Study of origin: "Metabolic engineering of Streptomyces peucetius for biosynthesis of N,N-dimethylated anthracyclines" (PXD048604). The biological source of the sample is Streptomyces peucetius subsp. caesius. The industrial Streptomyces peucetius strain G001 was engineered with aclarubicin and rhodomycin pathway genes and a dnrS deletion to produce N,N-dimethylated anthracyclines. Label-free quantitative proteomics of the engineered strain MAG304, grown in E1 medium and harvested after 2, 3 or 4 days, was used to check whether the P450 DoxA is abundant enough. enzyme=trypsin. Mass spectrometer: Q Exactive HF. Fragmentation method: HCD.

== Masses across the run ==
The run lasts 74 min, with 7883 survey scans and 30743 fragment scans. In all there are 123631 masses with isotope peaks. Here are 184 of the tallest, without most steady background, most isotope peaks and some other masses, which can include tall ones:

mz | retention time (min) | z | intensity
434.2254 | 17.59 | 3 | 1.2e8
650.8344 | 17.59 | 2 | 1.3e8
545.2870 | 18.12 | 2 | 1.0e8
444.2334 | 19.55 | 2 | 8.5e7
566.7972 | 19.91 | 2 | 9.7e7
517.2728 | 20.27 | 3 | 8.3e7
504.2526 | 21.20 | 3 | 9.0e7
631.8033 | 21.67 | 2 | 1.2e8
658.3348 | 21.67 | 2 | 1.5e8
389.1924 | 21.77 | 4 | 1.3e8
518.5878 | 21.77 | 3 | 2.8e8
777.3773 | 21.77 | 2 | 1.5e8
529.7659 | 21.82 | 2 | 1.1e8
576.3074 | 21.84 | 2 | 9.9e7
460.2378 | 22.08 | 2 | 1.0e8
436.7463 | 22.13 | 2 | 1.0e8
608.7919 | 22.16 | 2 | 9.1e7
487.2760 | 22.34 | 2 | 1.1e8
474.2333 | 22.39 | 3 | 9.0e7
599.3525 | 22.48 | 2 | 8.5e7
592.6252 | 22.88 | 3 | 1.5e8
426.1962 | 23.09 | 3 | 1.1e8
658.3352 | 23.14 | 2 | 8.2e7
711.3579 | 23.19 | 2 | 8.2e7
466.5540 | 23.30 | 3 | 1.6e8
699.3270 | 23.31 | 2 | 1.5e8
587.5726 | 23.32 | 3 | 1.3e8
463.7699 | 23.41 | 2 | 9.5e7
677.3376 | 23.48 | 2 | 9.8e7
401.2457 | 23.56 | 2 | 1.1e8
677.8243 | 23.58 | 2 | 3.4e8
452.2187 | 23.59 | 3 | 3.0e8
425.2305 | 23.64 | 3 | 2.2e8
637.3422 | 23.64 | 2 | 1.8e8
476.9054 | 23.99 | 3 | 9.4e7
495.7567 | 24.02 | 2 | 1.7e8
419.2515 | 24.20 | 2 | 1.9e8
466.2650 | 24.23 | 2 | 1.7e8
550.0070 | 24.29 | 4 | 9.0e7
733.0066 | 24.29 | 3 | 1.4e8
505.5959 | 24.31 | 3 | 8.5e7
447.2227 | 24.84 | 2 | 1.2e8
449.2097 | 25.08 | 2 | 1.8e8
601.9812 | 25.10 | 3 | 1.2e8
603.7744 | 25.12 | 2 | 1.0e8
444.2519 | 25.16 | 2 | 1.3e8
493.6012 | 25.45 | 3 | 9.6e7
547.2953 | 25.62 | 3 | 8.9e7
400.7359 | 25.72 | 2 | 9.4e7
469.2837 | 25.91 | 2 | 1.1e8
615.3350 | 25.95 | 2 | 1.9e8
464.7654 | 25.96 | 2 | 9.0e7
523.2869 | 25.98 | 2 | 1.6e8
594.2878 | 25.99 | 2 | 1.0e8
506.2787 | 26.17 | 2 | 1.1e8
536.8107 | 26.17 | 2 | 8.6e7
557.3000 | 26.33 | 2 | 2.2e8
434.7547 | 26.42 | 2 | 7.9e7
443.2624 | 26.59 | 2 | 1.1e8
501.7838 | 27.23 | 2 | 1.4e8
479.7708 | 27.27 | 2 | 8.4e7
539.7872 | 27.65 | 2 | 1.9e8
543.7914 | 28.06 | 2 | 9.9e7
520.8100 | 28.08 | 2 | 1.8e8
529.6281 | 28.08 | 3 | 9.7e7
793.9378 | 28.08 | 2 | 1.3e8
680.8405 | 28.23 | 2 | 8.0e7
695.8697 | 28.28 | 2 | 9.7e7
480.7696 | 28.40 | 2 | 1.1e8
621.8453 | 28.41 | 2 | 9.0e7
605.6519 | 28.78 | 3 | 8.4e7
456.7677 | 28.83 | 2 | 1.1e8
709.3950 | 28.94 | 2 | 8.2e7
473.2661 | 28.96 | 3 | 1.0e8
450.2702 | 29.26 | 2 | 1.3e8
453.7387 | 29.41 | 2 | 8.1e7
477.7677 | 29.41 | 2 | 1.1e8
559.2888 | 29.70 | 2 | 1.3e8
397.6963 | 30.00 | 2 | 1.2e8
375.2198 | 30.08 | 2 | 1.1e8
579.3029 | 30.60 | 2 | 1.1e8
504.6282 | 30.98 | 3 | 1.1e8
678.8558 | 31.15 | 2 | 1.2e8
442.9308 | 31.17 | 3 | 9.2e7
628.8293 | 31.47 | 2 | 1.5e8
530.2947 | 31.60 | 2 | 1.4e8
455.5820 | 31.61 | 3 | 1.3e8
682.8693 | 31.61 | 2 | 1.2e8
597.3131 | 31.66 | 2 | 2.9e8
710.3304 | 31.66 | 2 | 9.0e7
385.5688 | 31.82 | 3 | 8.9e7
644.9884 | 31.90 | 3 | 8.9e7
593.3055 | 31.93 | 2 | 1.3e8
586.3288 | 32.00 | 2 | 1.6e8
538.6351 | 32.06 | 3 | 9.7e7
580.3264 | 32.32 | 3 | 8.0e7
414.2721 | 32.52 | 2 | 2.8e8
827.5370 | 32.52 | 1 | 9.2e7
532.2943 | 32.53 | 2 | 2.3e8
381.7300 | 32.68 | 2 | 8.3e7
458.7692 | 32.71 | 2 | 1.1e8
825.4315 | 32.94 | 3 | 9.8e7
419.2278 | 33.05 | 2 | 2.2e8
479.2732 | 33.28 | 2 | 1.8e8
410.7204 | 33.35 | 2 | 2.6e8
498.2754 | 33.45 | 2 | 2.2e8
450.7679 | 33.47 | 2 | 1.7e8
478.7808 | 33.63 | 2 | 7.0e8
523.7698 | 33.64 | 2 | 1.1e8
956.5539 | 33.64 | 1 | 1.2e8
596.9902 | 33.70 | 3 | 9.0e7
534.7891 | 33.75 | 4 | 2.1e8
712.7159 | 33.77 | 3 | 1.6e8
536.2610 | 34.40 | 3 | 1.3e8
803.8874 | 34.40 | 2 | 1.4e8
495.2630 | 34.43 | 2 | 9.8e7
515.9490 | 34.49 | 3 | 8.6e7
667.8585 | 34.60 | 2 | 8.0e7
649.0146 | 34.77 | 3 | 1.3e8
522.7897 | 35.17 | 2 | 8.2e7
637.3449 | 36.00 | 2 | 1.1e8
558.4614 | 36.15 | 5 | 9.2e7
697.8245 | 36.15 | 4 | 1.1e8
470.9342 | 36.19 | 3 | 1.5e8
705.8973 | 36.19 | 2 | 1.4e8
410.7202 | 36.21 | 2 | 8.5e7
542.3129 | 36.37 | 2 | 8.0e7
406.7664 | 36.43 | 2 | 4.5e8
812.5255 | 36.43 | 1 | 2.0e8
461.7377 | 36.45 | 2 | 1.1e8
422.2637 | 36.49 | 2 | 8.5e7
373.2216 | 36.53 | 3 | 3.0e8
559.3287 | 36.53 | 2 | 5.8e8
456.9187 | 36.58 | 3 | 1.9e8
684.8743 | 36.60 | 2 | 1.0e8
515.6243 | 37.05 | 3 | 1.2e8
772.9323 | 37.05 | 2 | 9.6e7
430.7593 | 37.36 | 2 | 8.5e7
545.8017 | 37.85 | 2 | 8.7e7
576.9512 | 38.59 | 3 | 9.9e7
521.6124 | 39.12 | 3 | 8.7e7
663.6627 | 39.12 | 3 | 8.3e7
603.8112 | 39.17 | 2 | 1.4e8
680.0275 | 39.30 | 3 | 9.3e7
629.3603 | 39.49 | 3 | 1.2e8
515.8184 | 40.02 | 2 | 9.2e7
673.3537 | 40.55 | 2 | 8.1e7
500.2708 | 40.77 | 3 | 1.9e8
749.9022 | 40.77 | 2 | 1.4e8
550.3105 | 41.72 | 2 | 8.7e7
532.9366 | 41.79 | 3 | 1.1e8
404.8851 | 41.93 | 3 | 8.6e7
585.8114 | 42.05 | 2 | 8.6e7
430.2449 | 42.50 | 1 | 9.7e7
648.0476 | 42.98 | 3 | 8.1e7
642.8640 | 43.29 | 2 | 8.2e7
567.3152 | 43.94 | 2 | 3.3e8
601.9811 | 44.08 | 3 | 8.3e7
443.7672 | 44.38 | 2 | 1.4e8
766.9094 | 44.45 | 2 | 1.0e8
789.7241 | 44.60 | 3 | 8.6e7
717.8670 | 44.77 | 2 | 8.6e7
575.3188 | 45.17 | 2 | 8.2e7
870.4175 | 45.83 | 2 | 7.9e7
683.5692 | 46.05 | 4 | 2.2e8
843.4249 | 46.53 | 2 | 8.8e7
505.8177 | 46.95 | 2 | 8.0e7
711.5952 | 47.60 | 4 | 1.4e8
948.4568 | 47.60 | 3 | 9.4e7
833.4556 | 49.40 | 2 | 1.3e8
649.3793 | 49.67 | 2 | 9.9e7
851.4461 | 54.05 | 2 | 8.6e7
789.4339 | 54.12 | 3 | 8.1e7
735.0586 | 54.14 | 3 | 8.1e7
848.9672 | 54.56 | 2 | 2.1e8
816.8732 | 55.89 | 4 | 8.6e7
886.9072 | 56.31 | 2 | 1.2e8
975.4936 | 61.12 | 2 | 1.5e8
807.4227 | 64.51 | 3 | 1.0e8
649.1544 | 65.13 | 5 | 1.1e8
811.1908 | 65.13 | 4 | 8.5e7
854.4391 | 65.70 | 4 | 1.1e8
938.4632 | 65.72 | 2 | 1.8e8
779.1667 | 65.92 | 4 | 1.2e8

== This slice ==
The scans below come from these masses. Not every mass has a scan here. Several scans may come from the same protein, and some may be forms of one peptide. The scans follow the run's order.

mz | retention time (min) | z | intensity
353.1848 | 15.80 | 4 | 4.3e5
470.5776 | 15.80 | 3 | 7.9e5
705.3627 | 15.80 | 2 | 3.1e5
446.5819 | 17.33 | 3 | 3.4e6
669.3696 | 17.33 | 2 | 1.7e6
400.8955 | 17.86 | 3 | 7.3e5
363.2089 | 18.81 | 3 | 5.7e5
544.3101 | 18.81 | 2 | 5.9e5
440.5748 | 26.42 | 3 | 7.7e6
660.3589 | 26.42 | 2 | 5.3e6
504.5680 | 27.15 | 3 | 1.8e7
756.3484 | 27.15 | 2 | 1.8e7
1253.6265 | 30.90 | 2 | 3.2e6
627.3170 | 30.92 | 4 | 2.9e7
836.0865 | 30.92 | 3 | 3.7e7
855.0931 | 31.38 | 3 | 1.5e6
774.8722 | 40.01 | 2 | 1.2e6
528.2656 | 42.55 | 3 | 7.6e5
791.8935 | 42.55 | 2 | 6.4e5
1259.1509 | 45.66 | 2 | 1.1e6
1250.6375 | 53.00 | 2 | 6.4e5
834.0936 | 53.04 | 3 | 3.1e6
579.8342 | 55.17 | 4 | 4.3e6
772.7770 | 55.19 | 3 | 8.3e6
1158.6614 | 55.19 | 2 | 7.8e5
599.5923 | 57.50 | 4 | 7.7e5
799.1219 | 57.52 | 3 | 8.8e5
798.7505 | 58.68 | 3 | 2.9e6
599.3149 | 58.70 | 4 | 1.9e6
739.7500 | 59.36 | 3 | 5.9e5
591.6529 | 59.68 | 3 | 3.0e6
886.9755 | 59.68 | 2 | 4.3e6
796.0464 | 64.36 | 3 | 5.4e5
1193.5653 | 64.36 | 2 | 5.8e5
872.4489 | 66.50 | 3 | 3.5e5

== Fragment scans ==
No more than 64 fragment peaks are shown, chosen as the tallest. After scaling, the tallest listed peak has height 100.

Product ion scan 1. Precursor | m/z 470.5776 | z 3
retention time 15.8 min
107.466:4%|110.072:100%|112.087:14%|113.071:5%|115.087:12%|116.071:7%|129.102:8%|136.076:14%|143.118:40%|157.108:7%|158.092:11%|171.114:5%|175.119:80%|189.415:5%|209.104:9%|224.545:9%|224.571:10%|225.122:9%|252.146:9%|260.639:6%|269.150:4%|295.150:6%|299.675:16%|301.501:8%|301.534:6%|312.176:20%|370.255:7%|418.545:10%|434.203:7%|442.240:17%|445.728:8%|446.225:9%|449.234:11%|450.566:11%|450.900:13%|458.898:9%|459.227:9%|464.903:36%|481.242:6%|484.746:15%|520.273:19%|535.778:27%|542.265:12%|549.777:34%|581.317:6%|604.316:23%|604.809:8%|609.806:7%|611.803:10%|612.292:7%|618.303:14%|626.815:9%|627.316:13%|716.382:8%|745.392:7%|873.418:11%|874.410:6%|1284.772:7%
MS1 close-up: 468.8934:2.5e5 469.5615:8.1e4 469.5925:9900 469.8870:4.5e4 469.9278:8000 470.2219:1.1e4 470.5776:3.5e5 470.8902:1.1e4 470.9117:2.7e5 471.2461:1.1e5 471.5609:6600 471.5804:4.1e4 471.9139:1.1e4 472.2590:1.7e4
Fragment assignments:
110.072 → Imm-H
112.087 → Imm-R-NH3
136.076 → Imm-Y
143.118 → a2
157.108 → y1-H2O
158.092 → y1-NH3
171.114 → b2
175.119 → y1
209.104 → AH internal
225.122 → y3++
260.639 → y4++
295.150 → y2-NH3
299.675 → b5++
312.176 → y2
442.240 → b4
445.728 → b7++
446.225 → b7++ isotope
449.234 → y3
464.903 → precursor-NH3+++
481.242 → b8++
484.746 → y7++
520.273 → y4
542.265 → y8++
549.777 → b9++
581.317 → b5-NH3
611.803 → y9-NH3++
618.303 → b10++
873.418 → b7-NH3
Top hit: GLRDRYEAHHR
Conf.: very high, 99%

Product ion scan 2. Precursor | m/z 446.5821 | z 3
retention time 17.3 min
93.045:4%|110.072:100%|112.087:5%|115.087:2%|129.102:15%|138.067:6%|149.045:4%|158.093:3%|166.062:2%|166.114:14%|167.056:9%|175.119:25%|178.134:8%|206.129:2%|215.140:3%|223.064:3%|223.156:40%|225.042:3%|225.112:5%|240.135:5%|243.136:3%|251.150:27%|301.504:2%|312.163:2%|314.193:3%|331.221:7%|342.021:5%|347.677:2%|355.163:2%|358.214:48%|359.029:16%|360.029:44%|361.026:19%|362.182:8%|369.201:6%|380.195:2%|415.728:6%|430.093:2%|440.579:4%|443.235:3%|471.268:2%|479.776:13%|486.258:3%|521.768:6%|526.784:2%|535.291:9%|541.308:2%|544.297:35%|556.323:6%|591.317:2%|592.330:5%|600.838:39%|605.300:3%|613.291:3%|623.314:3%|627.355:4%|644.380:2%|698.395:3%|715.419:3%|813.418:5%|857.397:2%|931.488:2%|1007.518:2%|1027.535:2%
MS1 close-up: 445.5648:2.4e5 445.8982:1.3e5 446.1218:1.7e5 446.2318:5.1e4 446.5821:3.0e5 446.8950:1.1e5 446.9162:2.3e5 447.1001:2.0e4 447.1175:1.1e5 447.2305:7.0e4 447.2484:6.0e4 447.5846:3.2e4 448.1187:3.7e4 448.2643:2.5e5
Fragment assignments:
110.072 → Imm-H
112.087 → Imm-R-NH3
158.093 → y1-NH3
166.114 → y2++
175.119 → y1
215.140 → LE-CO internal
223.156 → a2
243.136 → LE internal
251.150 → b2
312.163 → b5++
314.193 → y2-NH3
331.221 → y2
347.677 → b6++
358.214 → y6++
362.182 → b3-H2O
380.195 → b3
415.728 → y7++
440.579 → precursor-H2O+++
443.235 → y3-NH3
479.776 → y8++
486.258 → LEKD internal
535.291 → y9-H2O++
544.297 → y9++
556.323 → y4-NH3
592.330 → y10-NH3++
600.838 → y10++
605.300 → b5-H2O
623.314 → b5
627.355 → y5-NH3
644.380 → y5
698.395 → y6-NH3
715.419 → y6
813.418 → y7-NH3
1007.518 → b9
Top hit: HLEKDAALERR
Conf.: moderate, 70%
Alternative assignments: HIEKDAALERR (very low, 25%)
The sequence fits with Ile and with Leu.

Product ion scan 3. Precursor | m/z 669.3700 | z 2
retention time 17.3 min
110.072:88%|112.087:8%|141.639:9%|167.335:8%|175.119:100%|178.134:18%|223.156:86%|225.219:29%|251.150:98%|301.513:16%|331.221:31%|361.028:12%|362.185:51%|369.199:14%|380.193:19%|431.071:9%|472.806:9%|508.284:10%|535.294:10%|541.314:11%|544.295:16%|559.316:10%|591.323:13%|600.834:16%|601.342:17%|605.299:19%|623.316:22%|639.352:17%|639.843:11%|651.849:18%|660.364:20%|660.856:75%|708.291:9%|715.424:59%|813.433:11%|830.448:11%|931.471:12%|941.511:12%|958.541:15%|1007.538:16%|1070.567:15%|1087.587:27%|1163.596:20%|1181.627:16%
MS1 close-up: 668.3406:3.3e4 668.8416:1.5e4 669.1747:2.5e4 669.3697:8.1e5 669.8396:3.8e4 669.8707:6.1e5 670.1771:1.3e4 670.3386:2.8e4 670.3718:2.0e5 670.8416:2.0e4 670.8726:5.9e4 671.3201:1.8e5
Fragment assignments:
110.072 → Imm-H
112.087 → Imm-R-NH3
175.119 → y1
223.156 → a2
251.150 → b2
331.221 → y2
362.185 → b3-H2O
380.193 → b3
508.284 → b4
535.294 → y9-H2O++
544.295 → y9++
600.834 → y10++
605.299 → b5-H2O
623.316 → b5
660.364 → precursor-H2O++
660.856 → precursor-NH3++
715.424 → y6
830.448 → y7
941.511 → y8-NH3
958.541 → y8
1070.567 → y9-NH3
1087.587 → y9
Top hit: HLEKDAALERR
Conf.: moderate, 70%
Alternative assignments: HIEKDAALERR (very low, 25%)
The sequence fits with Ile and with Leu.

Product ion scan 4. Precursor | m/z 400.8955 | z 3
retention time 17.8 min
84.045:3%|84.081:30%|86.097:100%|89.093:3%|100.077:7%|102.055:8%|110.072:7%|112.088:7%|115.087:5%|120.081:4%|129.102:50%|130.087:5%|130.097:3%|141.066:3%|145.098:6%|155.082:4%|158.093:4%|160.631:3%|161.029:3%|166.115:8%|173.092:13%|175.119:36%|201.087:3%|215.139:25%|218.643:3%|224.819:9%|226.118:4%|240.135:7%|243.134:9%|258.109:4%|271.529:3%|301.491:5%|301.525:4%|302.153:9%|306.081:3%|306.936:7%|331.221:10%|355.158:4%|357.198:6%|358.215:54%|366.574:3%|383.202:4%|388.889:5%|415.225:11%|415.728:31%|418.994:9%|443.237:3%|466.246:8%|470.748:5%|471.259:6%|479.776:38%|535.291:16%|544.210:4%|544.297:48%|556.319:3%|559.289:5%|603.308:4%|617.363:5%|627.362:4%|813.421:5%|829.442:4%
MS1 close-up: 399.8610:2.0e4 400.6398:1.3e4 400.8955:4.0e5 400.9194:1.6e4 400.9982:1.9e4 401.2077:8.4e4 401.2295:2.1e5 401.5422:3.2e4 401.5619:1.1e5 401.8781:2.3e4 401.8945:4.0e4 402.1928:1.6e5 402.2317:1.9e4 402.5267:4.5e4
Fragment assignments:
84.045 → Imm-E-H2O
84.081 → Imm-K-NH3
86.097 → Imm-L/I
102.055 → Imm-E
112.088 → Imm-R-NH3
158.093 → y1-NH3
166.115 → y2++
175.119 → y1
215.139 → a2
243.134 → b2
258.109 → DAA internal
331.221 → y2
358.215 → y6++
415.728 → y7++
443.237 → y3-NH3
471.259 → y8-NH3++
479.776 → y8++
535.291 → y9-H2O++
544.297 → y9++
556.319 → y4-NH3
627.362 → y5-NH3
813.421 → y7-NH3
Top hit: IEKDAALERR
Conf.: low, 50%
Alternative assignments: LEKDAALERR (low, 50%)
The sequence fits with Ile and with Leu.

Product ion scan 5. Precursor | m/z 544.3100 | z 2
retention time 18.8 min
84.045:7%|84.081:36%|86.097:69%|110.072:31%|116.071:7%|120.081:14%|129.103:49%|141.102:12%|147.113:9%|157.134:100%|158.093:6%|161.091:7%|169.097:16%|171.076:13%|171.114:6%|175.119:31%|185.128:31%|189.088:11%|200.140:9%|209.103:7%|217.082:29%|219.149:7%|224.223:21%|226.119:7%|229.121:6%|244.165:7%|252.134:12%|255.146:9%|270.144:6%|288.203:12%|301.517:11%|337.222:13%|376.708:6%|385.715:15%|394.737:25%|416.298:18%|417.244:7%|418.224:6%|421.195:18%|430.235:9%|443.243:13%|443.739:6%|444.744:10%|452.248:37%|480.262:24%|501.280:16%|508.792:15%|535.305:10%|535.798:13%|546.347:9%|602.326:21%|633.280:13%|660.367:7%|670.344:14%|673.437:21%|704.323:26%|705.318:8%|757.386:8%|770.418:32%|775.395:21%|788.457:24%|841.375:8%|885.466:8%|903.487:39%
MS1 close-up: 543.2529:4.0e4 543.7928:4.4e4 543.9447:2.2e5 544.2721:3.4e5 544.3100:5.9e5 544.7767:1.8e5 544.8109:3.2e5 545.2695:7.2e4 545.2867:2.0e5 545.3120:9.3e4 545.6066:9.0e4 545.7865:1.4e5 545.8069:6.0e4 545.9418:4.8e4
Fragment assignments:
84.045 → Imm-E-H2O
84.081 → Imm-K-NH3
86.097 → Imm-L/I
129.103 → y1-H2O
147.113 → y1
157.134 → a2
185.128 → b2
337.222 → y5++
394.737 → y6++
416.298 → y3
443.243 → y7-H2O++
443.739 → y7-NH3++
452.248 → y7++
508.792 → y8++
535.305 → precursor-H2O++
535.798 → precursor-NH3++
673.437 → y5
788.457 → y6
903.487 → y7
Top hit: ALDDKELRK
Conf.: very high, 99%

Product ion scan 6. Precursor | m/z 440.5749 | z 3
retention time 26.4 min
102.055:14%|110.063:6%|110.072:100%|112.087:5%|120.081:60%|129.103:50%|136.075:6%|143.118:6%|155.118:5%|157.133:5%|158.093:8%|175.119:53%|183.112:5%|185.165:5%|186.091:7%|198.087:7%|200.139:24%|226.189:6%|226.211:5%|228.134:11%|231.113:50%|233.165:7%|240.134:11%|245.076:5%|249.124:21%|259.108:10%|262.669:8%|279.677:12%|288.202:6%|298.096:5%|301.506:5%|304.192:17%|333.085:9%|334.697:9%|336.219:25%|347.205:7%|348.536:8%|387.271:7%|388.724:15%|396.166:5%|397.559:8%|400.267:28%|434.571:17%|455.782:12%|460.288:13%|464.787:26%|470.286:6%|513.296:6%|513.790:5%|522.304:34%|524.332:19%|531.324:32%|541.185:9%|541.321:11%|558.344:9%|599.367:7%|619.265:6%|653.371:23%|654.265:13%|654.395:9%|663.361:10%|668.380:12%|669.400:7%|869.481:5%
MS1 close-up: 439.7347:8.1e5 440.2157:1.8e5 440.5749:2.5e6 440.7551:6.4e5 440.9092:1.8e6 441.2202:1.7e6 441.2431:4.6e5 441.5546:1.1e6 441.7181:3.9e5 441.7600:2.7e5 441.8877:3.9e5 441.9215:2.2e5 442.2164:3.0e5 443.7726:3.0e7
Fragment assignments:
102.055 → a1
112.087 → Imm-R-NH3
120.081 → Imm-F
158.093 → y1-NH3
175.119 → y1
228.134 → AGV internal
249.124 → a2
259.108 → b2-H2O
279.677 → y5++
336.219 → y6++
348.536 → y9+++
397.559 → y10+++
400.267 → y7++
434.571 → precursor-H2O+++
455.782 → y8-H2O++
464.787 → y8++
470.286 → y4-NH3
513.296 → y9-H2O++
513.790 → y9-NH3++
522.304 → y9++
541.321 → y5-NH3
558.344 → y5
654.395 → y6-NH3
Top hit: EFDEKIAGVRR
Conf.: very high, 99%

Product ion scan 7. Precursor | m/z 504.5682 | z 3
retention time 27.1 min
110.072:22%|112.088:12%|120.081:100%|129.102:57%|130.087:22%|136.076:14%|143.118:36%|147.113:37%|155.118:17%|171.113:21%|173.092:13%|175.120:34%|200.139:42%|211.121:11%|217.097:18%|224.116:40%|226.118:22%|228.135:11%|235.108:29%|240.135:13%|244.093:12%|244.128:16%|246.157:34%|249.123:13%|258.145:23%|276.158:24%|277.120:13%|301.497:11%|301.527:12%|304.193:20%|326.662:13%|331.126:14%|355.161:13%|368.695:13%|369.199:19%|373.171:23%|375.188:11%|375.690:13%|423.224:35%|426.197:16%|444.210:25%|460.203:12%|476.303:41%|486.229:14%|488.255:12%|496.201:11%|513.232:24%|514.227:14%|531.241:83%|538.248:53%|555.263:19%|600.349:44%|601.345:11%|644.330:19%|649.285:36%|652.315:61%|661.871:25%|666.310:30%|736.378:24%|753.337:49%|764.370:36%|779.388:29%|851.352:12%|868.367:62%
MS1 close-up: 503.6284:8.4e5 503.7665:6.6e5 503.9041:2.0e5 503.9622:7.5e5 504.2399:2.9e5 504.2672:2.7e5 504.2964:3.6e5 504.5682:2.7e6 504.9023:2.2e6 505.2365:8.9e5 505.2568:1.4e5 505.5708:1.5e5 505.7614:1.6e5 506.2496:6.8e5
Fragment assignments:
120.081 → Imm-F
129.102 → y1-H2O
130.087 → y1-NH3
147.113 → y1
226.118 → b2-H2O
244.093 → QD internal
244.128 → b2
249.123 → FE-CO internal
258.145 → y2-H2O
276.158 → y2
277.120 → FE internal
331.126 → DSQ internal
355.161 → b3-H2O
373.171 → b3
423.224 → y3
444.210 → IDSQ internal
460.203 → b4
513.232 → b5-H2O
531.241 → b5
538.248 → y4
644.330 → b6
649.285 → y5-NH3
666.310 → y5
753.337 → y6
851.352 → y7-NH3
868.367 → y7
Top hit: DKESAIDSQDFEK
Conf.: very high, 99%

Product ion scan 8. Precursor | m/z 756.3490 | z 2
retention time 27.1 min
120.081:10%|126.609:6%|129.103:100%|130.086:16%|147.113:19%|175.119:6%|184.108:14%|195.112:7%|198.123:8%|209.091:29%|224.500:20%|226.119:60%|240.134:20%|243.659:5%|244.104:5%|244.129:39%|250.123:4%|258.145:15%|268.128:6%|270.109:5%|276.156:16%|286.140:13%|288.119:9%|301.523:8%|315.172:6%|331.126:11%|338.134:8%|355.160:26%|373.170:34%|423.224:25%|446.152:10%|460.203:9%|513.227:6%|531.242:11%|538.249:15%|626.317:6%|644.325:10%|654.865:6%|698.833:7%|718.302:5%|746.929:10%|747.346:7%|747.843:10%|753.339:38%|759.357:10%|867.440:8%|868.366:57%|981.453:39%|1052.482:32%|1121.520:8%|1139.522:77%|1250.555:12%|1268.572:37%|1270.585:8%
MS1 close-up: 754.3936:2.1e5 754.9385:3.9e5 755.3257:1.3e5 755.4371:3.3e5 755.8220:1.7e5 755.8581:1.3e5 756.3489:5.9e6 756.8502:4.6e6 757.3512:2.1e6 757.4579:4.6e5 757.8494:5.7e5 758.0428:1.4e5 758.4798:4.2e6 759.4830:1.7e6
Same neutral mass as scan 7, in a different charge state and at about the same time. The peaks in common include that scan's b5, b6, y1, y2, y3, y4, y6 and y7.
Fragment assignments:
120.081 → Imm-F
129.103 → y1-H2O
130.086 → y1-NH3
147.113 → y1
226.119 → b2-H2O
244.129 → b2
258.145 → y2-H2O
270.109 → ESA-H2O internal
276.156 → y2
288.119 → ESA internal
331.126 → DSQ internal
355.160 → b3-H2O
373.170 → b3
423.224 → y3
446.152 → DSQD internal
460.203 → b4
513.227 → b5-H2O
531.242 → b5
538.249 → y4
626.317 → b6-H2O
644.325 → b6
698.833 → y12++
747.346 → precursor-H2O++
747.843 → precursor-NH3++
753.339 → y6
759.357 → b7
868.366 → y7
981.453 → y8
1052.482 → y9
1121.520 → y10-H2O
1139.522 → y10
1250.555 → y11-H2O
1268.572 → y11
Top hit: DKESAIDSQDFEK
Conf.: very high, 99%

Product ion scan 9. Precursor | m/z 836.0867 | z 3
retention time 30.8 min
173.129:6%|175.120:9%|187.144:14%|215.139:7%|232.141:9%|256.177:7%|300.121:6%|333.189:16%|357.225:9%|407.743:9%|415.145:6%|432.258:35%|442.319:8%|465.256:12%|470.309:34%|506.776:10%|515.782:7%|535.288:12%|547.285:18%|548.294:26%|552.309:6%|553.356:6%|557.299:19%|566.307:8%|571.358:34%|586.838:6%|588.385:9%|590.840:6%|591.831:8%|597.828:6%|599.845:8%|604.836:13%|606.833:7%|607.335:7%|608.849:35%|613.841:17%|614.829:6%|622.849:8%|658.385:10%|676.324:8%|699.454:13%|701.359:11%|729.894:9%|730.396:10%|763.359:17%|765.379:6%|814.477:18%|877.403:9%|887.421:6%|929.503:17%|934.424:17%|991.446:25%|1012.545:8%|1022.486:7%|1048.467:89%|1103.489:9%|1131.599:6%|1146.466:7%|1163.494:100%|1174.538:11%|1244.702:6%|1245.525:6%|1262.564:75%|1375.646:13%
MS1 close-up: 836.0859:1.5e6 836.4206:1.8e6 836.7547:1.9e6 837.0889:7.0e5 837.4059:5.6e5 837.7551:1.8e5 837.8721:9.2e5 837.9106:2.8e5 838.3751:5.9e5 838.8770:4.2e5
Fragment assignments:
175.120 → y1
187.144 → TI-CO internal
215.139 → TI internal
232.141 → y2
256.177 → b2
333.189 → y3
357.225 → b3
407.743 → b7++
432.258 → y4
465.256 → b8++
470.309 → b4
506.776 → b9-H2O++
515.782 → b9++
547.285 → y5
557.299 → b10-H2O++
566.307 → b10++
571.358 → b5
613.841 → b11-H2O++
622.849 → b11++
676.324 → y6
699.454 → b6
729.894 → b13++
730.396 → b13++ isotope
763.359 → y7
814.477 → b7
877.403 → y8
929.503 → b8
934.424 → y9
991.446 → y10
1012.545 → b9-H2O
1048.467 → y11
1131.599 → b10
1146.466 → y12-NH3
1163.494 → y12
1245.525 → y13-NH3
1262.564 → y13
1375.646 → y14
Top hit: RVTITKDDTTIVDGGGNSEDVTGR
Conf.: very high, 99%

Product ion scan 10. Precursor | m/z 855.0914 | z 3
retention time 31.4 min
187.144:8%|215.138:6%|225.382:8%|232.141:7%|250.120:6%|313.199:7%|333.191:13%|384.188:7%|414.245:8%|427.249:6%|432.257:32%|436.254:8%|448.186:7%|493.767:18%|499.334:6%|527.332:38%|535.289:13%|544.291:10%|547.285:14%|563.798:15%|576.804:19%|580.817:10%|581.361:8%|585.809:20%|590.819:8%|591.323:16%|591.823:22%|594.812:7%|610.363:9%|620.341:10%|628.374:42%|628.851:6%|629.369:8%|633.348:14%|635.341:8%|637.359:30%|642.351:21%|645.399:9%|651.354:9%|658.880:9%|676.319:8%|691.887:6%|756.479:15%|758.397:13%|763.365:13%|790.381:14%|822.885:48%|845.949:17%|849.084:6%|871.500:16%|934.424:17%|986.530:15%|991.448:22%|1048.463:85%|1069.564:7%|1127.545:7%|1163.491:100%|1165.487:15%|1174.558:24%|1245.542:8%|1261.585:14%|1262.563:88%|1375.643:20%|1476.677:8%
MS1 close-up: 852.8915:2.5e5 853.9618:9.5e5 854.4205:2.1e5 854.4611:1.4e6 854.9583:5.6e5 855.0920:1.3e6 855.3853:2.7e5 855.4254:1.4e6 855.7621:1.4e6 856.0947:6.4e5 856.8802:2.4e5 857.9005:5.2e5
Compared with scan 9, the neutral mass is about 57.01 Da heavier. The peaks in common include that scan's y6, y7, y9, y10, y11, y12, y13 and y14. Moved by the same mass: scan 9's b2 to 313.199, b3 to 414.245, b4 to 527.332, b5 to 628.374, b6 to 756.479.
Fragment assignments:
187.144 → TI-CO internal
215.138 → TI internal
232.141 → y2
313.199 → b2
333.191 → y3
414.245 → b3
427.249 → b7-H2O++
432.257 → y4
436.254 → b7++
493.767 → b8++
499.334 → a4
527.332 → b4
535.289 → b9-H2O++
544.291 → b9++
547.285 → y5
585.809 → b10-H2O++
594.812 → b10++
610.363 → b5-H2O
628.374 → b5
642.351 → b11-H2O++
651.354 → b11++
676.319 → y6
691.887 → b12-H2O++
756.479 → b6
758.397 → b13++
763.365 → y7
849.084 → precursor-H2O+++
871.500 → b7
934.424 → y9
986.530 → b8
991.448 → y10
1048.463 → y11
1069.564 → b9-H2O
1163.491 → y12
1245.542 → y13-NH3
1262.563 → y13
1375.643 → y14
1476.677 → y15
Top hit: (cam)-RVTITKDDTTIVDGGGNSEDVTGR
Conf.: moderate, 75%

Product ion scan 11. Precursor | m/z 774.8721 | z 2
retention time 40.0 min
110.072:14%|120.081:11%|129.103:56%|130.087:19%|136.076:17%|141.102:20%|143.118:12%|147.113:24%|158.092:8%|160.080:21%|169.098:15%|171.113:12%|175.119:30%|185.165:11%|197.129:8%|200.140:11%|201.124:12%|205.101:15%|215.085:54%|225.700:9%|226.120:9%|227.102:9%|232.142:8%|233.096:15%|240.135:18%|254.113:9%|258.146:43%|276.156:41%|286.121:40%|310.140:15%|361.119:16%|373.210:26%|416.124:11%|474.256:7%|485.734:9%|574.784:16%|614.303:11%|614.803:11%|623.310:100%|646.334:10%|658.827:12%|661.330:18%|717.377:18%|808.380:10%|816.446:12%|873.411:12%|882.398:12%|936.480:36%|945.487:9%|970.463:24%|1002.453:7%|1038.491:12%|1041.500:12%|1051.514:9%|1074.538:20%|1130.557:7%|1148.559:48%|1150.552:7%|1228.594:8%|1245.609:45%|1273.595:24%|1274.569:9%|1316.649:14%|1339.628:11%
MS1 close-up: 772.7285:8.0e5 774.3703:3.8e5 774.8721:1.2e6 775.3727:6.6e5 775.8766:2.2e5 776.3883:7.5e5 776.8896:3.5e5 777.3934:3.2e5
Fragment assignments:
120.081 → Imm-F
129.103 → y1-H2O
130.087 → y1-NH3
141.102 → AP-CO internal
147.113 → y1
169.098 → AP internal
205.101 → a2
215.085 → b2-H2O
233.096 → b2
258.146 → y2-H2O
276.156 → y2
286.121 → b3-H2O
310.140 → PPD internal
574.784 → y9++
614.303 → y10-H2O++
614.803 → y10-H2O++ isotope
623.310 → y10++
658.827 → y11++
936.480 → y7
1051.514 → y8
1130.557 → y9-H2O
1148.559 → y9
1228.594 → y10-NH3
1245.609 → y10
1273.595 → b11
1316.649 → y11
Top hit: MTAPPDLREFDEK
Conf.: very high, 99%

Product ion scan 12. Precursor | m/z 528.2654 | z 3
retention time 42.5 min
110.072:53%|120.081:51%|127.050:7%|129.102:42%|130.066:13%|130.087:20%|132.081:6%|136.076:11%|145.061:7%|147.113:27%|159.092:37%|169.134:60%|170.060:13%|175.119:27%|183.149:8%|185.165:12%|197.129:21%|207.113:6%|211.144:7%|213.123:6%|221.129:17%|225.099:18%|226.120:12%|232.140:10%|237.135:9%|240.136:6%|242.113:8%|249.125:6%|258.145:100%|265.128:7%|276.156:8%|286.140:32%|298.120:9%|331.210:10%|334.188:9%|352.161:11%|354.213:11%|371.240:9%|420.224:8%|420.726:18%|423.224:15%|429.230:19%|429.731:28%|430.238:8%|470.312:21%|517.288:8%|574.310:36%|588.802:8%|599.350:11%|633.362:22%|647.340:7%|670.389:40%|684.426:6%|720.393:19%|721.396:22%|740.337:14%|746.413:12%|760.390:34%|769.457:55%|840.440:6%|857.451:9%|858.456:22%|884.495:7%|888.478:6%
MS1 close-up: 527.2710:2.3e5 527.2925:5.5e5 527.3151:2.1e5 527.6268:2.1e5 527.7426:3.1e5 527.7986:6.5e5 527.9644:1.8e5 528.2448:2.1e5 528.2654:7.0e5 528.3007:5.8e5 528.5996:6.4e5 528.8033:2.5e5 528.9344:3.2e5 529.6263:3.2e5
Fragment assignments:
120.081 → Imm-F
159.092 → Imm-W
175.119 → y1
232.140 → y2
242.113 → b3-H2O
331.210 → y3
517.288 → y4
574.310 → y5
588.802 → y10++
760.390 → y6
888.478 → y7
Top hit: ASTFSSNKWGWVGR
Conf.: very high, 99%

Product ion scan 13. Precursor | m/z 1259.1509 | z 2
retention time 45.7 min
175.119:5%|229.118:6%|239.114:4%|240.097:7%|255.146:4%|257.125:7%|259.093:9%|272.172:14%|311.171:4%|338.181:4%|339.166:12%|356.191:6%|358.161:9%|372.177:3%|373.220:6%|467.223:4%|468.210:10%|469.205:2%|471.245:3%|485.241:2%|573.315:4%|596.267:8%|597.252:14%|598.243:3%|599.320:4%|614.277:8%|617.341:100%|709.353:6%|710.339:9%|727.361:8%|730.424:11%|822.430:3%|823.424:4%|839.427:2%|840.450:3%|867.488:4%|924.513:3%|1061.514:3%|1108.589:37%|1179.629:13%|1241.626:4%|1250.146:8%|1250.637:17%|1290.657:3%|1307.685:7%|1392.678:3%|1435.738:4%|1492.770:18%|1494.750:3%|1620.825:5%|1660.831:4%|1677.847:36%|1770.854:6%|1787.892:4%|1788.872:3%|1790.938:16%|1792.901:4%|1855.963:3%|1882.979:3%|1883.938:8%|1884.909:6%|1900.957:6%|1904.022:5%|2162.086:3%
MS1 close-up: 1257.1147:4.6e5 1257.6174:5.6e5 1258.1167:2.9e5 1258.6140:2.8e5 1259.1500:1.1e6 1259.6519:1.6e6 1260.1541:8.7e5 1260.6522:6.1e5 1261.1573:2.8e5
Fragment assignments:
175.119 → y1
229.118 → VE internal
239.114 → b2-H2O
240.097 → b2-NH3
255.146 → y2-NH3
257.125 → b2
259.093 → EE internal
272.172 → y2
338.181 → b3-H2O
339.166 → b3-NH3
356.191 → b3
358.161 → VEE internal
372.177 → EEI internal
373.220 → y3
467.223 → b4-H2O
468.210 → b4-NH3
471.245 → VEEI internal
485.241 → b4
596.267 → b5-H2O
597.252 → b5-NH3
614.277 → b5
617.341 → y5
709.353 → b6-H2O
710.339 → b6-NH3
727.361 → b6
730.424 → y6
822.430 → b7-H2O
823.424 → b7-NH3
839.427 → y16++
840.450 → b7
867.488 → y7
924.513 → y8
1108.589 → y10
1179.629 → y11
1250.146 → precursor-H2O++
1250.637 → precursor-NH3++
1290.657 → y12-NH3
1307.685 → y12
1392.678 → b13-NH3
1435.738 → y13
1492.770 → y14
1620.825 → y15
1660.831 → y16-NH3
1677.847 → y16
1770.854 → b17-NH3
1790.938 → y17
1883.938 → b18-NH3
1900.957 → b18
1904.022 → y18
2162.086 → y20
Top hit: QQVEEIIGQGQQAPSGHIPFTPR
Conf.: very high, 99%

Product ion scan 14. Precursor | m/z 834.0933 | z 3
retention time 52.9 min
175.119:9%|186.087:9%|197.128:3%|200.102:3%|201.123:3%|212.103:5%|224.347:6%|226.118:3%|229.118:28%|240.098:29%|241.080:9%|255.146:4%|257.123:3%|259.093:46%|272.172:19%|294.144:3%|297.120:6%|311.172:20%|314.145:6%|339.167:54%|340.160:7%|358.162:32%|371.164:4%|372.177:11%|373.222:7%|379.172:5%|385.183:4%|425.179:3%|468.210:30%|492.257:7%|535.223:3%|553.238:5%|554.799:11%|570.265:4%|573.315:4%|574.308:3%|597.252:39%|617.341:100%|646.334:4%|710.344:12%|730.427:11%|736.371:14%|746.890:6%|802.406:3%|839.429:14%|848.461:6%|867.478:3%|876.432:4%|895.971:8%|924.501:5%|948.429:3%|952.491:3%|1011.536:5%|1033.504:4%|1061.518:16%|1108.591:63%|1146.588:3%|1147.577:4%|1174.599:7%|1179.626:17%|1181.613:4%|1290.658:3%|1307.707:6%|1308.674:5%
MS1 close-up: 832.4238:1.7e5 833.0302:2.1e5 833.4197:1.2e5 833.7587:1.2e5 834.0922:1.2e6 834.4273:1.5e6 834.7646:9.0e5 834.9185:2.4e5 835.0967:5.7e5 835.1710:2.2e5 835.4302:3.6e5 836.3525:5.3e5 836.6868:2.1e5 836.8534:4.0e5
Against scan 13, the neutral mass is about 17.03 Da lighter. Recurring here: that scan's y3, y5, y6, y7, y8, y10, y11 and y16++. Moved by the same mass: scan 13's b2 to 240.098, b3 to 339.167, b4 to 468.210, b5 to 597.252, b6 to 710.344.
Fragment assignments:
175.119 → y1
186.087 → GQ internal
200.102 → QA internal
201.123 → VE-CO internal
212.103 → a2
229.118 → VE internal
240.098 → b2
241.080 → EE-H2O internal
255.146 → y2-NH3
257.123 → QQ internal
259.093 → EE internal
272.172 → y2
311.172 → a3
314.145 → QGQ internal
339.167 → b3
358.162 → VEE internal
372.177 → EEI internal
373.222 → y3
379.172 → PSGH internal
385.183 → GQQA internal
468.210 → b4
492.257 → PSGHI internal
554.799 → y10++
597.252 → b5
617.341 → y5
710.344 → b6
730.427 → y6
746.890 → y14++
802.406 → y15-NH3++
839.429 → y16++
867.478 → y7
895.971 → y17++
924.501 → y8
1011.536 → y9
1108.591 → y10
1179.626 → y11
1290.658 → y12-NH3
Top hit: (pyro)-QQVEEIIGQGQQAPSGHIPFTPR
Conf.: very high, 99%

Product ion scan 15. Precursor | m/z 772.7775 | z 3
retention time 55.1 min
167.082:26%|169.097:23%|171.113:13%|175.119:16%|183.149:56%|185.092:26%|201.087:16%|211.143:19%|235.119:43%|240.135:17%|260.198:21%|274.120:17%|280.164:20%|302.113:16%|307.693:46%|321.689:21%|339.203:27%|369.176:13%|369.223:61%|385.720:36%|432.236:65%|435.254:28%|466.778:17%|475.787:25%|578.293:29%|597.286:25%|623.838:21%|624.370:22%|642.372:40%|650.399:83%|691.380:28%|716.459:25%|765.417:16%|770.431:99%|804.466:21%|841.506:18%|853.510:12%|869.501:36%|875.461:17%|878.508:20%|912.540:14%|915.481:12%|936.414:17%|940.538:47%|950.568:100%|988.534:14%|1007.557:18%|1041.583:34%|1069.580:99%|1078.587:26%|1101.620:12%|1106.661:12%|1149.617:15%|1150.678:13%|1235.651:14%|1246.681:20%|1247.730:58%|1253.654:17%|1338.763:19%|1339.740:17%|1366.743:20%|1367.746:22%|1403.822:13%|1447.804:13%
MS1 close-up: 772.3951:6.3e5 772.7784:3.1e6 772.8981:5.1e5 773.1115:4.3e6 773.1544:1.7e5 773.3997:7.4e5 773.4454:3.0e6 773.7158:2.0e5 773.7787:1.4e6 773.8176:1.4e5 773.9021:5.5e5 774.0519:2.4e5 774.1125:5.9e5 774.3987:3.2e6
Fragment assignments:
167.082 → PS-H2O internal
171.113 → VA internal
183.149 → PI-CO internal
185.092 → PS internal
201.087 → AE internal
211.143 → PI internal
235.119 → PH internal
260.198 → y2
321.689 → b5++
339.203 → QPI internal
385.720 → b6++
432.236 → b3
435.254 → b7++
466.778 → y8-H2O++
475.787 → y8++
578.293 → PHTIE internal
624.370 → y11++
642.372 → b5
691.380 → PHTIEI internal
716.459 → y6
770.431 → b6
841.506 → a7
853.510 → y7
869.501 → b7
912.540 → a8
940.538 → b8
950.568 → y8
1041.583 → a9
1069.580 → b9
1149.617 → b10-NH3
1150.678 → y10
1235.651 → b11-H2O
1247.730 → y11
1253.654 → b11
1366.743 → b12
1367.746 → b12 isotope
1447.804 → y13
Top hit: RFQPIQVAEPSLPHTIEILK
Conf.: very high, 99%

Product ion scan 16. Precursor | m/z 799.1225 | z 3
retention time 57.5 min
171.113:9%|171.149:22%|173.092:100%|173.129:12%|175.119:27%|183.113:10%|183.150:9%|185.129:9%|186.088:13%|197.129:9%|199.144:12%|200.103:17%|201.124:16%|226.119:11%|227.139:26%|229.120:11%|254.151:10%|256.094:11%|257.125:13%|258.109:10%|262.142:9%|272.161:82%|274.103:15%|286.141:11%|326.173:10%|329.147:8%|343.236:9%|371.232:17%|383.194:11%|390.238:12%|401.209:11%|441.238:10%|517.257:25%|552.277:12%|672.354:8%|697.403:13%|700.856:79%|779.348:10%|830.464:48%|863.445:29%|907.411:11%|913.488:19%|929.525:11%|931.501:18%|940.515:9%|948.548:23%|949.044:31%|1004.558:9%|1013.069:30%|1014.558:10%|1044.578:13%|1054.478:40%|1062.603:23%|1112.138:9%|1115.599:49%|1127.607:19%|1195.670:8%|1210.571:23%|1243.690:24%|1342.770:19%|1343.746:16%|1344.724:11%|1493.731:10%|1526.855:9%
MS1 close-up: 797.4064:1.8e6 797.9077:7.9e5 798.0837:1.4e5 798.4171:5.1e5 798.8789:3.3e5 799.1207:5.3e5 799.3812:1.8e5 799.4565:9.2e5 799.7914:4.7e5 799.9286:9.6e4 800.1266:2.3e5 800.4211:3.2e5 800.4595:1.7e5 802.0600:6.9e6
Fragment assignments:
171.113 → AV internal
171.149 → VV-CO internal
173.092 → b2
185.129 → LA internal
197.129 → VP internal
199.144 → VV internal
200.103 → AQ internal
201.124 → VE-CO internal
229.120 → VE internal
254.151 → b3-H2O
262.142 → y2
272.161 → b3
286.141 → VEG internal
326.173 → EVP internal
343.236 → a4
371.232 → b4
383.194 → GEVP internal
390.238 → y3
441.238 → PETL internal
830.464 → y7
929.525 → y8
940.515 → b10
948.548 → y18++
949.044 → y18++ isotope
1004.558 → y19-NH3++
1013.069 → y19++
1062.603 → y20++
1112.138 → y21++
1115.599 → y10
1243.690 → y11
1342.770 → y12
Top hit: TAVVEGLAQAIVKGEVPETLKDK
Conf.: very high, 99%

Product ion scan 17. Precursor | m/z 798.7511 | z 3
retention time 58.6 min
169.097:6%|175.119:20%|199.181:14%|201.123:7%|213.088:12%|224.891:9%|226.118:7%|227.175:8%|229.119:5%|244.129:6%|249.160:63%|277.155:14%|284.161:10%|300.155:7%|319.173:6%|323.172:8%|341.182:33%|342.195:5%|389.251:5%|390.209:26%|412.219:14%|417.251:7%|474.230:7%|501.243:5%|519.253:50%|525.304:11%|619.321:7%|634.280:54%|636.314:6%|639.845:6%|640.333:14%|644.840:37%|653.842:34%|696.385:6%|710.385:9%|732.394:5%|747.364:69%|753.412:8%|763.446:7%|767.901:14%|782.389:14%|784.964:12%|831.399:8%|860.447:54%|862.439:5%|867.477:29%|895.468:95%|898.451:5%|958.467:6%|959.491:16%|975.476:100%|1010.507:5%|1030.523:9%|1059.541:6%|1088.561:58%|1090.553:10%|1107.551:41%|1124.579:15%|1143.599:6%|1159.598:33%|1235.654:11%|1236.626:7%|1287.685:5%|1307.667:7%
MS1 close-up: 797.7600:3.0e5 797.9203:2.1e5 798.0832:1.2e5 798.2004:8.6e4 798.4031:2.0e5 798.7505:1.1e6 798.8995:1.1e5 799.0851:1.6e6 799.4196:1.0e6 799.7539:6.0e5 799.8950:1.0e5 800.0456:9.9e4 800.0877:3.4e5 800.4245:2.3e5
Fragment assignments:
175.119 → y1
199.181 → LI-CO internal
201.123 → IS internal
213.088 → PD internal
227.175 → LI internal
229.119 → ID internal
244.129 → DK internal
249.160 → a2
277.155 → b2
300.155 → AID internal
319.173 → y3
341.182 → PDK internal
390.209 → y4
412.219 → PDKA internal
501.243 → y5-H2O
519.253 → y5
525.304 → PDKAI internal
634.280 → y6
640.333 → PDKAID internal
644.840 → b11-H2O++
653.842 → b11++
710.385 → b12++
747.364 → y7
767.901 → b13++
782.389 → b6
860.447 → y8
867.477 → a7
895.468 → b7
975.476 → y9
1059.541 → y19++
1088.561 → y10
1107.551 → b9
1159.598 → y11
1235.654 → b10
1287.685 → y12
Top hit: YISDRFLPDKAIDLIDEAGSR
Conf.: very high, 99%

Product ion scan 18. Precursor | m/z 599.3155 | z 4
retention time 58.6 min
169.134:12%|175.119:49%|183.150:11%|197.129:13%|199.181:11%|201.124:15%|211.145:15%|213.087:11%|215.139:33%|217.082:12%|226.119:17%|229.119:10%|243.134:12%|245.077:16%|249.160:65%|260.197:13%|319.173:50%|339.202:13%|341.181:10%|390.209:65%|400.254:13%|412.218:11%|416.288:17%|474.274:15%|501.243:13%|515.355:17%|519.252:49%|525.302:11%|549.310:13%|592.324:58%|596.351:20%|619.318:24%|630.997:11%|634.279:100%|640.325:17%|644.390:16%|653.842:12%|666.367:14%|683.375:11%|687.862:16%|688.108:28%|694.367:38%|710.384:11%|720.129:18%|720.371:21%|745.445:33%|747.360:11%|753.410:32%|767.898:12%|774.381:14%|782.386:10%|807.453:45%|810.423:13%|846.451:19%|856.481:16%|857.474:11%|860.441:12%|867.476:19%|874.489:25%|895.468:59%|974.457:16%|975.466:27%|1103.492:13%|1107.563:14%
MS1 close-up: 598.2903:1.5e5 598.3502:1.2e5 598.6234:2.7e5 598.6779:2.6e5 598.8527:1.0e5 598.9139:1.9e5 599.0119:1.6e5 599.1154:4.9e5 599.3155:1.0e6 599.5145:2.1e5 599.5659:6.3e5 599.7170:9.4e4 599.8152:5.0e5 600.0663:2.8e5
The same neutral mass as scan 17, in a different charge state and at about the same time. Shared peaks include scan 17's y1, y3, y4, y5, y6, y7, y8 and y9.
Fragment assignments:
175.119 → y1
249.160 → a2
319.173 → y3
341.181 → PDK internal
390.209 → y4
412.218 → PDKA internal
501.243 → y5-H2O
519.252 → y5
525.302 → PDKAI internal
634.279 → y6
640.325 → PDKAID internal
653.842 → b11++
710.384 → b12++
747.360 → y7
767.898 → b13++
782.386 → b6
860.441 → y8
867.476 → a7
895.468 → b7
975.466 → y9
Top hit: YISDRFLPDKAIDLIDEAGSR
Conf.: very high, 99%
Further peaks fit a co-eluting peptide: LPHAAGFLIETEVGVLK, charge 3, m/z 598.68; its peaks: b2 211.145, y2 260.197, y4 416.288, y5 515.355, b7 694.367, y7 745.445, b8 807.453, y8 874.489

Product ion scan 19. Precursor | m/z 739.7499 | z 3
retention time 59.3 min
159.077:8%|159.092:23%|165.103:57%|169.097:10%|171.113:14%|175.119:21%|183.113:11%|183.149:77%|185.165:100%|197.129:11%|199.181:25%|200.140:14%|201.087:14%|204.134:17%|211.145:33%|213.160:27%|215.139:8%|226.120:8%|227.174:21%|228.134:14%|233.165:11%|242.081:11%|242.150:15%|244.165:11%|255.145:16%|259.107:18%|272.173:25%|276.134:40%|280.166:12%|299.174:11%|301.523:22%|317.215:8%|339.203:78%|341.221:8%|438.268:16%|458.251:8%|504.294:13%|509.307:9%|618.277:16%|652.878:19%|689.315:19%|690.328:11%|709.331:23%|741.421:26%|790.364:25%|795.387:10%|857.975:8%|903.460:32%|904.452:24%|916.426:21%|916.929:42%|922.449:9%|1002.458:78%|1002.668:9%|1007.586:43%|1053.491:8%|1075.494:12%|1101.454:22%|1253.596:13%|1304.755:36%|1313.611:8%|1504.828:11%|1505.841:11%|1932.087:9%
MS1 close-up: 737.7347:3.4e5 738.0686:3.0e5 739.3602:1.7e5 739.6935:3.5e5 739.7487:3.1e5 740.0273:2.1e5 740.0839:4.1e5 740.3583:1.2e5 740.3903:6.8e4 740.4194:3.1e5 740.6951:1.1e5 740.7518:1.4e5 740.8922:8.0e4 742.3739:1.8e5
Fragment assignments: none made
Top hit: unidentified

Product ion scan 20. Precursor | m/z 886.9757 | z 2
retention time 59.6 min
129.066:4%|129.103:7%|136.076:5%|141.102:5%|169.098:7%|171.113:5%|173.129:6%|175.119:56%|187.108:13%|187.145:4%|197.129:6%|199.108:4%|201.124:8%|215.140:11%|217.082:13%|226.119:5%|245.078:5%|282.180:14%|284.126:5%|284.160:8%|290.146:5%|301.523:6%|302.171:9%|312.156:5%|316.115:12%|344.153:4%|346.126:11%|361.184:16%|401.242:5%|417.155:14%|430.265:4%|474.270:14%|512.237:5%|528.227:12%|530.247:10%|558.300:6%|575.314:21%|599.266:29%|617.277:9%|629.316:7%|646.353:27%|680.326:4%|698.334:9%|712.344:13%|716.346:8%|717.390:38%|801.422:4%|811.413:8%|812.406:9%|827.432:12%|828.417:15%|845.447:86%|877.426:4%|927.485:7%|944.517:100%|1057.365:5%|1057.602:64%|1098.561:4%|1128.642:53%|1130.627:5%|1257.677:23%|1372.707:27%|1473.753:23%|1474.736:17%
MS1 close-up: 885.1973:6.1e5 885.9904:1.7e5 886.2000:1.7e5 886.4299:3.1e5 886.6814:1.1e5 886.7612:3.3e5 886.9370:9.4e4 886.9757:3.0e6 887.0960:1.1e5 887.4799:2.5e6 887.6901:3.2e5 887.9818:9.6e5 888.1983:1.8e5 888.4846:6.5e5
Fragment assignments:
169.098 → b2-H2O
173.129 → SI-CO internal
175.119 → y1
187.108 → b2
187.145 → IT-CO internal
197.129 → IT-H2O internal
201.124 → SI internal
215.140 → IT internal
217.082 → TD internal
245.078 → DE internal
282.180 → b3-H2O
284.160 → SIT-H2O internal
290.146 → y2
302.171 → SIT internal
316.115 → DEA internal
344.153 → y3-NH3
346.126 → TDE internal
361.184 → y3
401.242 → b4
474.270 → y4
575.314 → y5
646.353 → y6
698.334 → b7-H2O
716.346 → b7
717.390 → y7
811.413 → b8-H2O
827.432 → y8-H2O
828.417 → y8-NH3
845.447 → y8
927.485 → y9-NH3
944.517 → y9
1057.602 → y10
1128.642 → y11
1257.677 → y12
1372.707 → y13
1473.753 → y14
Top hit: VSITDEALVQAATLADR
Conf.: very high, 99%

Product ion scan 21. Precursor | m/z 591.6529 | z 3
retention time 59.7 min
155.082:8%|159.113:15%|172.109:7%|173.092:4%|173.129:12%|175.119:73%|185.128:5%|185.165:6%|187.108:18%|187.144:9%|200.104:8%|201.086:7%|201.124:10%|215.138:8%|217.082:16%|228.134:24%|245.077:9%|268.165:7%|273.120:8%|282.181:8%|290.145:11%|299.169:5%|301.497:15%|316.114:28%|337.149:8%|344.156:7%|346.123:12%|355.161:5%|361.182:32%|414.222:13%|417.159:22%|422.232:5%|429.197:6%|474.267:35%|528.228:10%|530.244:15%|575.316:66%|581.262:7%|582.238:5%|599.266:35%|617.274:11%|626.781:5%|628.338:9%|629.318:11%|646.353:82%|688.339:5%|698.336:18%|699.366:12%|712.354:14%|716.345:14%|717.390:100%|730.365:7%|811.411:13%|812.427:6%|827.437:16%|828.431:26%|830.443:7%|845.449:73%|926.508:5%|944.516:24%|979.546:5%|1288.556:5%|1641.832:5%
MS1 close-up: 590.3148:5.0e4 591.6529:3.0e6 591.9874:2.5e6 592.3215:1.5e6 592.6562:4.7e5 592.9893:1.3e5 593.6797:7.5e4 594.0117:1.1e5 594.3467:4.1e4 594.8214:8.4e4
The same neutral mass as scan 20, at another charge and at about the same time. Recurring here: that scan's y2, y3, y4, y5, y6, y7, y8 and y9.
Fragment assignments:
155.082 → AT-H2O internal
159.113 → a2
172.109 → QA-CO internal
173.092 → AT internal
173.129 → SI-CO internal
175.119 → y1
185.128 → AL internal
187.108 → b2
187.144 → IT-CO internal
200.104 → QA internal
201.086 → EA internal
201.124 → SI internal
215.138 → IT internal
217.082 → TD internal
228.134 → VQ internal
245.077 → DE internal
273.120 → y2-NH3
282.181 → b3-H2O
290.145 → y2
299.169 → VQA internal
316.114 → DEA internal
344.156 → y3-NH3
346.123 → TDE internal
361.182 → y3
414.222 → y8-H2O++
417.159 → TDEA internal
429.197 → DEAL internal
474.267 → y4
575.316 → y5
628.338 → y6-H2O
646.353 → y6
698.336 → b7-H2O
716.345 → b7
717.390 → y7
827.437 → y8-H2O
845.449 → y8
926.508 → y9-H2O
944.516 → y9
Top hit: VSITDEALVQAATLADR
Conf.: very high, 99%

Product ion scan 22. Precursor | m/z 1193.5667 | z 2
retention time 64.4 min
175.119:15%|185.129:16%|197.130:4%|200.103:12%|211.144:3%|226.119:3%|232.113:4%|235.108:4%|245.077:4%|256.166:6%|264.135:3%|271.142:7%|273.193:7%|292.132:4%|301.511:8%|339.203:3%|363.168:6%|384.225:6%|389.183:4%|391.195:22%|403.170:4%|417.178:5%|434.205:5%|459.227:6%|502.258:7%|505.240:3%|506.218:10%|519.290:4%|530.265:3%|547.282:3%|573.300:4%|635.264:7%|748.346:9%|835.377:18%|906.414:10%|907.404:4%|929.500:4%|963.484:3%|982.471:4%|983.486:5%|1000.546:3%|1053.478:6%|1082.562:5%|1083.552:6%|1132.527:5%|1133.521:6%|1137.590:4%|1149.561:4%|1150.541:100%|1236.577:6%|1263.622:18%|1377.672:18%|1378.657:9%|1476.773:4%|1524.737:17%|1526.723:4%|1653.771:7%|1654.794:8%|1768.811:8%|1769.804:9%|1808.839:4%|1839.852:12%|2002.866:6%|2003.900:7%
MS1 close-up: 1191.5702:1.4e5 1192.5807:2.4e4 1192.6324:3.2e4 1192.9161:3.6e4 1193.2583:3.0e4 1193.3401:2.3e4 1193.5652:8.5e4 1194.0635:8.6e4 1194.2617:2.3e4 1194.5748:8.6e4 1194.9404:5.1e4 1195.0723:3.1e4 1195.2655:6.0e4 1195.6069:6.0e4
Fragment assignments:
175.119 → y1
185.129 → b2
200.103 → AQ internal
211.144 → LP internal
235.108 → YA internal
245.077 → DE internal
256.166 → b3
264.135 → QY-CO internal
271.142 → AAQ internal
292.132 → QY internal
363.168 → AQY internal
384.225 → b4
391.195 → y3
434.205 → AAQY internal
506.218 → y4
519.290 → a5
530.265 → b5-NH3
547.282 → b5
635.264 → y5
748.346 → y6
835.377 → y7
906.414 → y8
1053.478 → y9
1132.527 → y10-H2O
1133.521 → y10-NH3
1150.541 → y10
1236.577 → b11
1263.622 → y11
1377.672 → y12
1524.737 → y13
1653.771 → y14
1768.811 → y15
1769.804 → y15 isotope
1839.852 → y16
2002.866 → y17
Top hit: LAAQYADEFNLPFASIEDSER
Conf.: very high, 99%

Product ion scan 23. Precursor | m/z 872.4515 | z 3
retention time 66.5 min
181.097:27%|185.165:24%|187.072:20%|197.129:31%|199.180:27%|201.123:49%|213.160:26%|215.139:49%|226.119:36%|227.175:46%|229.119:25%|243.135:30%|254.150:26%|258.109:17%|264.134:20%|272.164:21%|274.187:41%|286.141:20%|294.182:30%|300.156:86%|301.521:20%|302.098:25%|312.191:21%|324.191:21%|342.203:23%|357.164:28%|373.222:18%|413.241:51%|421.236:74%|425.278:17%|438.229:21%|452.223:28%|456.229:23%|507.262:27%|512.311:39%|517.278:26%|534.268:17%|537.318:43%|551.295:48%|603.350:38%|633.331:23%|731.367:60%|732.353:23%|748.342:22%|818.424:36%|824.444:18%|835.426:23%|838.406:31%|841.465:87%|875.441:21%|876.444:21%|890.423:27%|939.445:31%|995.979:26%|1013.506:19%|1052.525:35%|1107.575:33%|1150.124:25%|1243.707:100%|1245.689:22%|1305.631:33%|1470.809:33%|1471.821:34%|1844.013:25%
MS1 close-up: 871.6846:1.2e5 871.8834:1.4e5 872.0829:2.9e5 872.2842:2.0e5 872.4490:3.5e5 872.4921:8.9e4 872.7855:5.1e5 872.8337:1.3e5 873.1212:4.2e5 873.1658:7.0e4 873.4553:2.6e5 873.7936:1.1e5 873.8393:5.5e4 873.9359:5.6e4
Fragment assignments:
187.072 → b2
272.164 → a3
286.141 → DGL internal
300.156 → b3
342.203 → DLL internal
413.241 → b4
421.236 → y8++
507.262 → y10++
512.311 → b5
517.278 → y5
731.367 → y14++
824.444 → y8-NH3
838.406 → y16++
841.465 → y8
939.445 → y18++
995.979 → y19++
1013.506 → y10
1052.525 → y20++
Top hit: ADLLVLLSDVDGLYDGDPARPGTSR
Conf.: high, 90%

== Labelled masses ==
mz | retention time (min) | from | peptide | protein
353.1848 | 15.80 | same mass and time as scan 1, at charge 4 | GLRDRYEAHHR | ATP-dependent Clp protease ATP-binding subunit (A0ABY6ICN5)
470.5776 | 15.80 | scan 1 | GLRDRYEAHHR | ATP-dependent Clp protease ATP-binding subunit (A0ABY6ICN5)
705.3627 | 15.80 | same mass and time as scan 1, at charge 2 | GLRDRYEAHHR | ATP-dependent Clp protease ATP-binding subunit (A0ABY6ICN5)
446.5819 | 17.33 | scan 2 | HLEKDAALERR (I or L uncertain) | ATP-dependent Clp protease ATP-binding subunit (A0ABY6ICN5)
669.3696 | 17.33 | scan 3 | HLEKDAALERR (I or L uncertain) | ATP-dependent Clp protease ATP-binding subunit (A0ABY6ICN5)
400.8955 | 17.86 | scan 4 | IEKDAALERR (I or L uncertain) | ATP-dependent Clp protease ATP-binding subunit (A0ABY6ICN5)
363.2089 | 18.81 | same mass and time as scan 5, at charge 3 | ALDDKELRK | -
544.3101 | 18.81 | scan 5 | ALDDKELRK | -
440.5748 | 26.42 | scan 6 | EFDEKIAGVRR | ATP-dependent Clp protease ATP-binding subunit (A0ABY6ICN5)
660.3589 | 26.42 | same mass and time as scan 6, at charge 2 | EFDEKIAGVRR | ATP-dependent Clp protease ATP-binding subunit (A0ABY6ICN5)
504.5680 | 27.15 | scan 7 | DKESAIDSQDFEK | ATP-dependent Clp protease ATP-binding subunit (A0ABY6ICN5)
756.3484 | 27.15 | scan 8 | DKESAIDSQDFEK | ATP-dependent Clp protease ATP-binding subunit (A0ABY6ICN5)
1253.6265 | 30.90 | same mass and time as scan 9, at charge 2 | RVTITKDDTTIVDGGGNSEDVTGR | -
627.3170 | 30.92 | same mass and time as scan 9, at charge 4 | RVTITKDDTTIVDGGGNSEDVTGR | -
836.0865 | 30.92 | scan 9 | RVTITKDDTTIVDGGGNSEDVTGR | -
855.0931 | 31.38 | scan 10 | (cam)-RVTITKDDTTIVDGGGNSEDVTGR (uncertain) | -
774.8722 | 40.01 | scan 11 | MTAPPDLREFDEK | ATP-dependent Clp protease ATP-binding subunit (A0ABY6ICN5)
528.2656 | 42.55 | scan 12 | ASTFSSNKWGWVGR | -
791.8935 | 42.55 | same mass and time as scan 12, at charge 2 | ASTFSSNKWGWVGR | -
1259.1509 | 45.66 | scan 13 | QQVEEIIGQGQQAPSGHIPFTPR | ATP-dependent Clp protease ATP-binding subunit (A0ABY6ICN5)
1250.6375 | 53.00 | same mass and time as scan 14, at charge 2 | (pyro)-QQVEEIIGQGQQAPSGHIPFTPR | ATP-dependent Clp protease ATP-binding subunit (A0ABY6ICN5)
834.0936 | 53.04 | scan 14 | (pyro)-QQVEEIIGQGQQAPSGHIPFTPR | ATP-dependent Clp protease ATP-binding subunit (A0ABY6ICN5)
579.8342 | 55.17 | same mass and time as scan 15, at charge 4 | RFQPIQVAEPSLPHTIEILK | ATP-dependent Clp protease ATP-binding subunit (A0ABY6ICN5)
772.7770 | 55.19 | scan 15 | RFQPIQVAEPSLPHTIEILK | ATP-dependent Clp protease ATP-binding subunit (A0ABY6ICN5)
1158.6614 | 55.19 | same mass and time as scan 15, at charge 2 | RFQPIQVAEPSLPHTIEILK | ATP-dependent Clp protease ATP-binding subunit (A0ABY6ICN5)
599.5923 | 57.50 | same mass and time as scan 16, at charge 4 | TAVVEGLAQAIVKGEVPETLKDK | ATP-dependent Clp protease ATP-binding subunit (A0ABY6ICN5)
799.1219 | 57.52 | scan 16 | TAVVEGLAQAIVKGEVPETLKDK | ATP-dependent Clp protease ATP-binding subunit (A0ABY6ICN5)
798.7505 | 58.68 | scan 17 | YISDRFLPDKAIDLIDEAGSR | ATP-dependent Clp protease ATP-binding subunit (A0ABY6ICN5)
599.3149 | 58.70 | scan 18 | YISDRFLPDKAIDLIDEAGSR | ATP-dependent Clp protease ATP-binding subunit (A0ABY6ICN5)
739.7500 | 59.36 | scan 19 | no label | -
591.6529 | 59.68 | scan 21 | VSITDEALVQAATLADR | ATP-dependent Clp protease ATP-binding subunit (A0ABY6ICN5)
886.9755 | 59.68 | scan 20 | VSITDEALVQAATLADR | ATP-dependent Clp protease ATP-binding subunit (A0ABY6ICN5)
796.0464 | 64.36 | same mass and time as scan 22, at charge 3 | LAAQYADEFNLPFASIEDSER | -
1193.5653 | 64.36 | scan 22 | LAAQYADEFNLPFASIEDSER | -
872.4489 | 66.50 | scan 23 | ADLLVLLSDVDGLYDGDPARPGTSR | -

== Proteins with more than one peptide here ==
- Scans 1, 2, 3, 4, 6, 7, 8, 11, 13, 14, 15, 16, 17, 18, 20 and 21: 11 peptides of ATP-dependent Clp protease ATP-binding subunit (OGH68_20580, A0ABY6ICN5). These scans cover residues 61-83, 219-241, 327-405 and 411-442 of its 841 residues.